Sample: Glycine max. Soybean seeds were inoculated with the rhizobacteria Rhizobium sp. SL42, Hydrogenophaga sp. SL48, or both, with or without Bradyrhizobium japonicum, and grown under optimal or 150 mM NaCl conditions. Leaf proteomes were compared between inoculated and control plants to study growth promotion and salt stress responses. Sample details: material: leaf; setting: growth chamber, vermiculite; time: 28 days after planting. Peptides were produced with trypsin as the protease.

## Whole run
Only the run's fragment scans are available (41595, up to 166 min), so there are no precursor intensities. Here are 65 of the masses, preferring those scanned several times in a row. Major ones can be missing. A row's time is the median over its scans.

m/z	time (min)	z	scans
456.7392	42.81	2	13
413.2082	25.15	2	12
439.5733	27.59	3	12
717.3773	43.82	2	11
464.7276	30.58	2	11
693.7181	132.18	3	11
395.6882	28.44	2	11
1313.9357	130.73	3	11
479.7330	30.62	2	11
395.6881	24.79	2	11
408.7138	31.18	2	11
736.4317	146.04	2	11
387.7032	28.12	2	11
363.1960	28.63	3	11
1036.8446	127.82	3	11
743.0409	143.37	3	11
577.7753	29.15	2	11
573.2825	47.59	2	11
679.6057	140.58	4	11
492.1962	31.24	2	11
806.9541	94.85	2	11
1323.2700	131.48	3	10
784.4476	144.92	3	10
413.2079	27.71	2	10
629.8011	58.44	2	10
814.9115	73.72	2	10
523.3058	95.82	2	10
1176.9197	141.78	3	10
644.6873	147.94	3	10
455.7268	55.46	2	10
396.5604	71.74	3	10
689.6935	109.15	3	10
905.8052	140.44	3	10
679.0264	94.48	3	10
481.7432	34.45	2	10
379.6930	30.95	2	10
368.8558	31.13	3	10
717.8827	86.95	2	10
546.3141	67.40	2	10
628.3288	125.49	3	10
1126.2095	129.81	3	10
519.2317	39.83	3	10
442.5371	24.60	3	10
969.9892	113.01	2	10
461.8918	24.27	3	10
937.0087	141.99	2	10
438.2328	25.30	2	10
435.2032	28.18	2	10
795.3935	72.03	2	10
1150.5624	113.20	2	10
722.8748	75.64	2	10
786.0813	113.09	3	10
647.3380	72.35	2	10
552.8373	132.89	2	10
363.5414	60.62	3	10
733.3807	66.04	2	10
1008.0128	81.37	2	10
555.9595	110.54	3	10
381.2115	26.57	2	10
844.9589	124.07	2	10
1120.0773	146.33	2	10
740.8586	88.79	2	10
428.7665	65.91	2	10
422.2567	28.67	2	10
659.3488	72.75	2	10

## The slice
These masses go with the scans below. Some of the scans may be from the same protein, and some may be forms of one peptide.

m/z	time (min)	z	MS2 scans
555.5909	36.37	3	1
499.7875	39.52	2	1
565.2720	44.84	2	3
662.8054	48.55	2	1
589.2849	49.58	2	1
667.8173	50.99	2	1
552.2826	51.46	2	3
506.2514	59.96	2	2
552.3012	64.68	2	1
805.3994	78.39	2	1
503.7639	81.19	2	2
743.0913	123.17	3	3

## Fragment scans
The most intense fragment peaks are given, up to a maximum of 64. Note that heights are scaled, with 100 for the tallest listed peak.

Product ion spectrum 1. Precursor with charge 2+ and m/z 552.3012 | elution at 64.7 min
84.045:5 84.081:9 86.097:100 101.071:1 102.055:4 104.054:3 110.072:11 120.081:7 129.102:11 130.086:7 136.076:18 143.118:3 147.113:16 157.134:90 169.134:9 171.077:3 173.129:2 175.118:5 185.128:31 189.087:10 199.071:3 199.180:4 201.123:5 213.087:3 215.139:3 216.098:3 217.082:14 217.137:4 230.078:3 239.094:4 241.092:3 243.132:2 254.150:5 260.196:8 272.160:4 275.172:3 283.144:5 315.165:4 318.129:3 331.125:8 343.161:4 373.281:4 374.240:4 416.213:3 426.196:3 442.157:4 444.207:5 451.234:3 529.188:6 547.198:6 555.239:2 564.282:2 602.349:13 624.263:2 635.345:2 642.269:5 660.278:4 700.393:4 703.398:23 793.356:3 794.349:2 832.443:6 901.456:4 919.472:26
Annotated peaks:
m/z 86.097: immonium L/I
m/z 157.134: a2
m/z 185.128: b2
m/z 919.472: y9
m/z 703.398: y7
m/z 147.113: y1
m/z 217.082: SE internal
m/z 602.349: y6
m/z 129.102: y1-H2O
m/z 189.087: SE-CO internal
m/z 84.081: immonium K-NH3
m/z 260.196: y2
m/z 331.125: TGGD internal
m/z 130.086: y1-NH3
m/z 832.443: y8
m/z 201.123: LS internal
m/z 84.045: immonium E-H2O
m/z 254.150: b3-H2O
m/z 102.055: immonium E
m/z 373.281: y3
m/z 343.161: GGDI internal
m/z 272.160: b3
m/z 901.456: y9-H2O
m/z 216.098: TGG internal
m/z 230.078: GGD internal
m/z 199.071: SE-H2O internal
m/z 451.234: y9-H2O^2
m/z 318.129: SET internal
m/z 173.129: LS-CO internal
Suggested sequence: ALSETGGDIIK
Assignment confidence: 0.99

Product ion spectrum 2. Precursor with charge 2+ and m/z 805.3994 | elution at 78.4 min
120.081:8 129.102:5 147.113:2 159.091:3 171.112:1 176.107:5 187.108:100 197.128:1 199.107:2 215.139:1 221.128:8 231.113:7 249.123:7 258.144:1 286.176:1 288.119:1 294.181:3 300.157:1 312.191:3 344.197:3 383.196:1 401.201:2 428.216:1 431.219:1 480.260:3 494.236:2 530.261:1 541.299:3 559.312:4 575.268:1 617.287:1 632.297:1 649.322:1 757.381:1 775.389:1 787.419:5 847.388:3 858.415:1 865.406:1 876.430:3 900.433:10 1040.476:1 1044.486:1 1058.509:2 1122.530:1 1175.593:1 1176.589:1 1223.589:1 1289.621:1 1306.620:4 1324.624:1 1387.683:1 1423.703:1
Annotated peaks:
m/z 187.108: y2
m/z 221.128: a2
m/z 120.081: immonium F
m/z 231.113: b2-H2O
m/z 249.123: b2
m/z 1306.620: b12-H2O
m/z 847.388: b8-H2O
m/z 344.197: b3-H2O
m/z 401.201: TLGE internal
m/z 530.261: b5-H2O
m/z 649.322: b6
m/z 258.144: EK internal
m/z 1223.589: b11
m/z 171.112: LG internal
m/z 1324.624: b12
m/z 300.157: LGE internal
m/z 1122.530: b10
m/z 1423.703: b13
m/z 865.406: b8
m/z 286.176: y3
m/z 288.119: GET internal
m/z 197.128: VP internal
m/z 215.139: TL internal
Suggested sequence: FTLGETSEKETTVPA
Assignment confidence: 0.99

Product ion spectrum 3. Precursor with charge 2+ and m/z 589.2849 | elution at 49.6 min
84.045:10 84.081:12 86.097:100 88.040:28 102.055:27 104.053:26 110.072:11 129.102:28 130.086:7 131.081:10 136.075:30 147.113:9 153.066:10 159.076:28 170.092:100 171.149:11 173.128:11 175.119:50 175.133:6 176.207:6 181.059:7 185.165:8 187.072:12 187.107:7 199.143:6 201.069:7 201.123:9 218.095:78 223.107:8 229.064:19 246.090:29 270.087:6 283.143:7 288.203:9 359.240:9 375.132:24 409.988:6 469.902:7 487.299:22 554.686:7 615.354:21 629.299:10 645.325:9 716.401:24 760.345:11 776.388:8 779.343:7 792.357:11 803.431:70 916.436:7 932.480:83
Annotated peaks:
m/z 86.097: immonium L/I
m/z 932.480: y8
m/z 218.095: a2
m/z 803.431: y7
m/z 175.119: y1
m/z 246.090: b2
m/z 102.055: immonium E
m/z 104.053: immonium M
m/z 716.401: y6
m/z 375.132: b3
m/z 487.299: y4
m/z 615.354: y5
m/z 229.064: b2-NH3
m/z 84.045: immonium E-H2O
m/z 359.240: y3
m/z 288.203: y2
Suggested sequence: NMESTQQALR
Assignment confidence: 0.99

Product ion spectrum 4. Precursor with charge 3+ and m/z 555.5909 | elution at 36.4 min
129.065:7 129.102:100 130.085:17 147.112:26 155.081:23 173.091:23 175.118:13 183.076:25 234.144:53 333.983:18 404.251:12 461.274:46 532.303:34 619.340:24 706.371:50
Annotated peaks:
m/z 129.102: y1-H2O
m/z 234.144: y2
m/z 706.371: y8
m/z 461.274: y5
m/z 532.303: y6
m/z 147.112: y1
m/z 183.076: b2-H2O
m/z 619.340: y7
m/z 173.091: a2
m/z 130.085: y1-NH3
m/z 404.251: y4
m/z 129.065: AG internal
Suggested sequence: EAEEKNEESSAGGISK
Assignment confidence: 0.90

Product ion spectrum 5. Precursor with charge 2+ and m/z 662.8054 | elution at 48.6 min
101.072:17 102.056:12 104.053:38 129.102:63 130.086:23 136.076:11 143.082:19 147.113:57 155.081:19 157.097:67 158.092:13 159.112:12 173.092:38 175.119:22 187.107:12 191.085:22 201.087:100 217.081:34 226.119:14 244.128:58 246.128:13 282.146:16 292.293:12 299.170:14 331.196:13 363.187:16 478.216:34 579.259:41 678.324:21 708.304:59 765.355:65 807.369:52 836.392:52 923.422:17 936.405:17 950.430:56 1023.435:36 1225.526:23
Annotated peaks:
m/z 157.097: b2
m/z 765.355: y7
m/z 129.102: a2
m/z 244.128: b3
m/z 147.113: y1
m/z 950.430: y9
m/z 836.392: y8
m/z 579.259: y5
m/z 104.053: immonium M
m/z 478.216: y4
m/z 217.081: TD internal
m/z 1225.526: y12
m/z 130.086: y1-NH3
m/z 678.324: y6
m/z 363.187: y3
m/z 226.119: b3-H2O
m/z 102.056: immonium E
m/z 187.107: SV internal
m/z 159.112: SV-CO internal
Suggested sequence: VGSMNASVTDSEK
Assignment confidence: 0.99

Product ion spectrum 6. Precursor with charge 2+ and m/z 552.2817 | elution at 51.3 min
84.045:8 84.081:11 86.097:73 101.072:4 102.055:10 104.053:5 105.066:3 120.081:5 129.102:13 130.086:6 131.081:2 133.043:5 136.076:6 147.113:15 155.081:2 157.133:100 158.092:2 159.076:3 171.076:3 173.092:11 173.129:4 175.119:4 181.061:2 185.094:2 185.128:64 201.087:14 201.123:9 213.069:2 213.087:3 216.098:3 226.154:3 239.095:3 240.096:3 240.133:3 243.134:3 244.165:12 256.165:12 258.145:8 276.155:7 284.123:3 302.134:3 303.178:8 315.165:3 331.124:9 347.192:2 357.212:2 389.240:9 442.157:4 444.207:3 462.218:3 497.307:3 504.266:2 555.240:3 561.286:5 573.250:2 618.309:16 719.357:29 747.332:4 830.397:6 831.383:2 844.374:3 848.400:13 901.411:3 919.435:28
Annotated peaks:
m/z 157.133: a2
m/z 86.097: immonium L/I
m/z 185.128: b2
m/z 719.357: y7
m/z 919.435: y9
m/z 618.309: y6
m/z 147.113: y1
m/z 201.087: AE internal
m/z 848.400: y8
m/z 129.102: y1-H2O
m/z 256.165: b3
m/z 84.081: immonium K-NH3
m/z 173.092: AE-CO internal
m/z 102.055: immonium E
m/z 331.124: TGGD internal
m/z 389.240: y3
m/z 258.145: y2-H2O
m/z 84.045: immonium E-H2O
m/z 276.155: y2
m/z 130.086: y1-NH3
m/z 561.286: y5
m/z 243.134: LE internal
m/z 159.076: TG internal
m/z 216.098: TGG internal
m/z 284.123: AET-H2O internal
m/z 302.134: AET internal
m/z 131.081: TG-CO internal
m/z 504.266: y4
Suggested sequence: ALAETGGDLEK
Assignment confidence: 0.99

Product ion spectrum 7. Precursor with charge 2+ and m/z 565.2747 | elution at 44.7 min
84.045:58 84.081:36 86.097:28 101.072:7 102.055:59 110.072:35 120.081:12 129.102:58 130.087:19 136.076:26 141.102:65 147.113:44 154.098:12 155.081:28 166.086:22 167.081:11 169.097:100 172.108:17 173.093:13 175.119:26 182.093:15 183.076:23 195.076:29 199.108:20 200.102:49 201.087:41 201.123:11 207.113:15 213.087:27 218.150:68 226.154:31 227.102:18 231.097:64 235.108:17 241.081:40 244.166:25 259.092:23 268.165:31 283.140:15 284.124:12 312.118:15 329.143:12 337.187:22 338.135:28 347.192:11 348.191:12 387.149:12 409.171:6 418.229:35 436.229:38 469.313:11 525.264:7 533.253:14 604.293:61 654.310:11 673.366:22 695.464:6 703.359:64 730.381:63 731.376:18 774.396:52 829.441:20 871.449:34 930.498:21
Annotated peaks:
m/z 218.150: y2
m/z 703.359: y7
m/z 231.097: a2
m/z 604.293: y6
m/z 102.055: a1
m/z 129.102: y1-H2O
m/z 84.045: immonium E-H2O
m/z 774.396: y8
m/z 147.113: y1
m/z 241.081: b2-H2O
m/z 436.229: y9^2
m/z 84.081: immonium K-NH3
m/z 418.229: y4
m/z 871.449: y9
m/z 268.165: PAV internal
m/z 338.135: b3-H2O
m/z 259.092: b2
m/z 130.087: y1-NH3
m/z 533.253: y5
m/z 387.149: ADAE internal
m/z 201.123: y2-NH3
m/z 347.192: y3
m/z 525.264: PAVADA internal
m/z 409.171: b4-H2O
Suggested sequence: EEPAVADAEAK
Assignment confidence: 0.99

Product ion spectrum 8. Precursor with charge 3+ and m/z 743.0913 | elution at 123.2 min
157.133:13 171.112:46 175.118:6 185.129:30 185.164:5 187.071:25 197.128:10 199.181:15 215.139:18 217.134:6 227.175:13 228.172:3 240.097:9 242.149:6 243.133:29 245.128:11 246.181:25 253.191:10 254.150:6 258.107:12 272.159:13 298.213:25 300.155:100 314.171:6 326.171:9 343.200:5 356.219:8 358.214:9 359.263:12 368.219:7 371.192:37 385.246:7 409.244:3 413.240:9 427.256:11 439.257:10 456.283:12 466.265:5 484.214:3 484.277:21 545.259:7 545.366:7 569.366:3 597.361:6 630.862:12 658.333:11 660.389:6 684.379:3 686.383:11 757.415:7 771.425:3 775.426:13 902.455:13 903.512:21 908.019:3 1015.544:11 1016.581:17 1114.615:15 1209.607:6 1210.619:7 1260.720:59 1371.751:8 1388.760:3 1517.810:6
Annotated peaks:
m/z 300.155: b3
m/z 1260.720: y11
m/z 171.112: b2
m/z 371.192: LEQ internal
m/z 185.129: LA internal
m/z 243.133: EL internal
m/z 298.213: LAL internal
m/z 246.181: y2
m/z 187.071: GE internal
m/z 484.277: b5
m/z 903.512: y8
m/z 215.139: EL-CO internal
m/z 199.181: LL-CO internal
m/z 157.133: LA-CO internal
m/z 227.175: LL internal
m/z 775.426: y7
m/z 272.159: a3
m/z 258.107: EQ internal
m/z 456.283: a5
m/z 630.862: y11^2
m/z 359.263: y3
m/z 427.256: ELAL internal
m/z 686.383: y12-NH3^2
m/z 245.128: PF internal
m/z 413.240: b4
m/z 240.097: EQ-H2O internal
m/z 358.214: PFI internal
m/z 356.219: LLE internal
m/z 1371.751: y12-NH3
m/z 545.366: y5
m/z 757.415: y7-H2O
m/z 385.246: a4
m/z 314.171: ELA internal
m/z 660.389: y6
m/z 597.361: b6
m/z 1517.810: y13
m/z 217.134: PF-CO internal
m/z 466.265: b5-H2O
m/z 569.366: a6
m/z 908.019: y16^2
m/z 228.172: y2-H2O
m/z 1388.760: y12
Suggested sequence: LGELALLEQPFIKDDSVLVK
Assignment confidence: 0.99

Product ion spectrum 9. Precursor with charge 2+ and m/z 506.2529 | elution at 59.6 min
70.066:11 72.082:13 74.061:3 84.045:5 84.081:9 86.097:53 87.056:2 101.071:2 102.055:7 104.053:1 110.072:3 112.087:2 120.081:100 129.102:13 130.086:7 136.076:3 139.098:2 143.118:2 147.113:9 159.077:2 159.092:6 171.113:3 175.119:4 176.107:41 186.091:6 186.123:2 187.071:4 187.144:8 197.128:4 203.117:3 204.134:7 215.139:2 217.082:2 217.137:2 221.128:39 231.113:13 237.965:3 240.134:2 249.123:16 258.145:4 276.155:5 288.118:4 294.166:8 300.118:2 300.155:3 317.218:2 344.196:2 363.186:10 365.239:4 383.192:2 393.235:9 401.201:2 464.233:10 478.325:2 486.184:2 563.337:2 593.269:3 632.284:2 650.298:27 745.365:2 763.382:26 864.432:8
Annotated peaks:
m/z 120.081: immonium F
m/z 86.097: immonium L/I
m/z 221.128: a2
m/z 650.298: y6
m/z 763.382: y7
m/z 249.123: b2
m/z 129.102: y1-H2O
m/z 231.113: b2-H2O
m/z 464.233: y4
m/z 363.186: y3
m/z 147.113: y1
m/z 84.081: immonium K-NH3
m/z 187.144: TL-CO internal
m/z 864.432: y8
m/z 102.055: immonium E
m/z 130.086: y1-NH3
m/z 276.155: y2
m/z 84.045: immonium E-H2O
m/z 187.071: GE internal
m/z 197.128: TL-H2O internal
m/z 258.145: y2-H2O
m/z 288.118: GET internal
m/z 74.061: immonium T
m/z 171.113: LG internal
m/z 300.155: LGE internal
m/z 632.284: y6-H2O
m/z 745.365: y7-H2O
m/z 217.082: SE internal
m/z 159.077: GE-CO internal
m/z 143.118: LG-CO internal
m/z 215.139: TL internal
m/z 344.196: b3-H2O
m/z 401.201: TLGE internal
Suggested sequence: FTLGETSEK
Assignment confidence: 0.99

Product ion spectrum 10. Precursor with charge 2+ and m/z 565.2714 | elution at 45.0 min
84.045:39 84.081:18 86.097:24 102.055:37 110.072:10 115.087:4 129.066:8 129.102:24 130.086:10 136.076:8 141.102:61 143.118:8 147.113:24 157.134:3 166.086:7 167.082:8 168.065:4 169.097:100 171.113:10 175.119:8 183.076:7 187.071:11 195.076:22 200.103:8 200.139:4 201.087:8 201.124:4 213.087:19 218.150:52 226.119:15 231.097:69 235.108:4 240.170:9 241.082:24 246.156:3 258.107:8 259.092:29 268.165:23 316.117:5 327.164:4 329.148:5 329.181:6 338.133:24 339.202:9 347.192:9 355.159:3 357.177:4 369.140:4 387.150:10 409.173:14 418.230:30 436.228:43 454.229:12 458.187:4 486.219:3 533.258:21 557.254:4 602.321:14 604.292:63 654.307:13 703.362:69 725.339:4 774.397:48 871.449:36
Same precursor as scan 7 and at about the same time. Recurring here: scan 7's y3, y4, y5, y6, y7, y8, y9 and y9^2.
Annotated peaks:
m/z 169.097: PA internal
m/z 703.362: y7
m/z 231.097: a2
m/z 604.292: y6
m/z 141.102: PA-CO internal
m/z 218.150: y2
m/z 774.397: y8
m/z 436.228: y9^2
m/z 84.045: immonium E-H2O
m/z 102.055: a1
m/z 871.449: y9
m/z 418.230: y4
m/z 259.092: b2
m/z 147.113: y1
m/z 129.102: y1-H2O
m/z 241.082: b2-H2O
m/z 338.133: b3-H2O
m/z 268.165: PAV internal
m/z 533.258: y5
m/z 84.081: immonium K-NH3
m/z 409.173: b4-H2O
m/z 454.229: PAVAD internal
m/z 187.071: AD internal
m/z 130.086: y1-NH3
m/z 387.150: ADAE internal
m/z 171.113: AV internal
m/z 339.202: PAVA internal
m/z 347.192: y3
m/z 143.118: AV-CO internal
m/z 258.107: ADA internal
m/z 201.087: AE internal
m/z 183.076: AE-H2O internal
m/z 329.181: y3-H2O
m/z 200.139: y2-H2O
m/z 357.177: AVAD internal
m/z 201.124: y2-NH3
Suggested sequence: EEPAVADAEAK
Assignment confidence: 0.99

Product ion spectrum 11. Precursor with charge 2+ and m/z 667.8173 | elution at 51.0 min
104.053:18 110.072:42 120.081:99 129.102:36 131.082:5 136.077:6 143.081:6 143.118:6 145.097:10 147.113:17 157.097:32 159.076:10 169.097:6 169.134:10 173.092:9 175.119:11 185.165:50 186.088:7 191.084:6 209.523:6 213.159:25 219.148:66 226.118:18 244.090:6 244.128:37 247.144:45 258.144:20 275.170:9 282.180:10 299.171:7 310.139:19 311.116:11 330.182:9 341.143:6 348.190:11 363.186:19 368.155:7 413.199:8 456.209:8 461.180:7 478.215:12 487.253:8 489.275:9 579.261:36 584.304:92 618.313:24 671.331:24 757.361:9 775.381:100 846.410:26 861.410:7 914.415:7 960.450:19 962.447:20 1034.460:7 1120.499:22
Annotated peaks:
m/z 775.381: y7
m/z 244.128: b3
m/z 129.102: a2
m/z 579.261: y5
m/z 157.097: b2
m/z 846.410: y8
m/z 258.144: y2-H2O
m/z 960.450: y9
m/z 363.186: y3
m/z 226.118: b3-H2O
m/z 104.053: immonium M
m/z 147.113: y1
m/z 478.215: y4
m/z 757.361: y7-H2O
m/z 413.199: PVTD internal
m/z 461.180: y4-NH3
Suggested sequence: VGSMNAPVTDSEK
Assignment confidence: 0.99
Probable second peptide in the scan: VFTANESPPDQK (2+), giving b2 247.144, y2 275.170, b3 348.190, y4 487.253, y5 584.304, y6 671.331, y8 914.415

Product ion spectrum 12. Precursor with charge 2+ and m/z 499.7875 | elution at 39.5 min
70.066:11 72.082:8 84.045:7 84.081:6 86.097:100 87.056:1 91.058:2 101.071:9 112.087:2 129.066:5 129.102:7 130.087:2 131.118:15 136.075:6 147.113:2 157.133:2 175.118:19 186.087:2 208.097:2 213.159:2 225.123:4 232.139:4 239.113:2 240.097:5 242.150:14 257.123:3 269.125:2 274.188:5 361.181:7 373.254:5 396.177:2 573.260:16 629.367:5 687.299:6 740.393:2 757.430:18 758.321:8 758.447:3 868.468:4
Annotated peaks:
m/z 86.097: immonium L/I
m/z 175.118: y1
m/z 757.430: y6
m/z 242.150: b2
m/z 101.071: immonium Q
m/z 72.082: immonium V
m/z 84.045: immonium Q-NH3
m/z 629.367: y5
m/z 373.254: y3
m/z 274.188: y2
m/z 225.123: b2-NH3
m/z 868.468: y7-NH3
m/z 257.123: QQ internal
m/z 112.087: immonium R-NH3
Suggested sequence: IQQQQVVR
Assignment confidence: 0.90

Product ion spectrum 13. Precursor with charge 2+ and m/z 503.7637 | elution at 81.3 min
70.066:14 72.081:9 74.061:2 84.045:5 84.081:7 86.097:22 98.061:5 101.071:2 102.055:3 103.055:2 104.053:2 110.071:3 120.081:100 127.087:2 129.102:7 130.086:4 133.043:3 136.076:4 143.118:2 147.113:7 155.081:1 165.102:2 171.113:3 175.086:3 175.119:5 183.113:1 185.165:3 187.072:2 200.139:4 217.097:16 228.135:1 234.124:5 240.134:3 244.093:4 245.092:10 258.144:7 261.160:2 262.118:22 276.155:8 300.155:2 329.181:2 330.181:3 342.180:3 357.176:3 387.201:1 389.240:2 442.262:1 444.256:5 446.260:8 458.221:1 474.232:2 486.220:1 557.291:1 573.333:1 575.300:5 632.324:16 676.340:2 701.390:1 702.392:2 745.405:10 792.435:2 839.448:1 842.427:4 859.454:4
Annotated peaks:
m/z 120.081: immonium F
m/z 262.118: b2
m/z 86.097: immonium L/I
m/z 632.324: y6
m/z 745.405: y7
m/z 245.092: b2-NH3
m/z 446.260: y4
m/z 276.155: y2
m/z 84.081: immonium K-NH3
m/z 258.144: y2-H2O
m/z 147.113: y1
m/z 129.102: y1-H2O
m/z 84.045: immonium E-H2O
m/z 575.300: y5
m/z 234.124: a2
m/z 130.086: y1-NH3
m/z 859.454: y8
m/z 200.139: NL-CO internal
m/z 842.427: y8-NH3
m/z 244.093: GEG internal
m/z 171.113: LG internal
m/z 357.176: LGEG internal
m/z 102.055: immonium E
m/z 187.072: GE internal
m/z 143.118: LG-CO internal
m/z 300.155: LGE internal
m/z 389.240: y3
m/z 557.291: y5-H2O
m/z 228.135: NL internal
Suggested sequence: FNLGEGLEK
Assignment confidence: 0.99

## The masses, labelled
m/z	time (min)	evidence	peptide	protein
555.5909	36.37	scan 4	EAEEKNEESSAGGISK	Uncharacterized protein (I1M5N2)
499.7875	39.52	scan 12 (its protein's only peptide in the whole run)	IQQQQVVR	Beta-carotene isomerase D27-like C-terminal domain-containing protein (I1JDK4) (rests on one peptide)
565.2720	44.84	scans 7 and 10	EEPAVADAEAK	Elongation factor Ts, mitochondrial (I1L4K9)
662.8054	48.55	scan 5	VGSMNASVTDSEK	a variant or close relative of Uncharacterized protein (I1M5N2)
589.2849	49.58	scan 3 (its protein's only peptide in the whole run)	NMESTQQALR	RRM domain-containing protein (C6T7I3) (rests on one peptide)
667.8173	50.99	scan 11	VGSMNAPVTDSEK	Uncharacterized protein (I1M5N2)
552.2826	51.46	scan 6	ALAETGGDLEK	Elongation factor Ts, mitochondrial (I1L4K9)
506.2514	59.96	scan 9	FTLGETSEK	Elongation factor Ts, mitochondrial (I1L4K9)
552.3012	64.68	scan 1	ALSETGGDIIK	Elongation factor Ts, mitochondrial (I1L4K9)
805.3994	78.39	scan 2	FTLGETSEKETTVPA	Elongation factor Ts, mitochondrial (I1L4K9)
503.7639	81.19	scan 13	FNLGEGLEK	Elongation factor Ts, mitochondrial (I1L4K9)
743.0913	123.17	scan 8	LGELALLEQPFIKDDSVLVK	Elongation factor Ts, mitochondrial (I1L4K9)

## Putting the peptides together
- Scans 1, 2, 6, 7, 8, 9, 10 and 13: 7 peptides of Elongation factor Ts, mitochondrial (LOC100804285, I1L4K9). These scans cover residues 710-720, 878-886, 910-920, 953-963, 1080-1099 and 1121-1135 of its 1135 residues.
- Scans 4, 5 and 11: 3 peptides of Uncharacterized protein (LOC100818973, I1M5N2) or of its close relatives.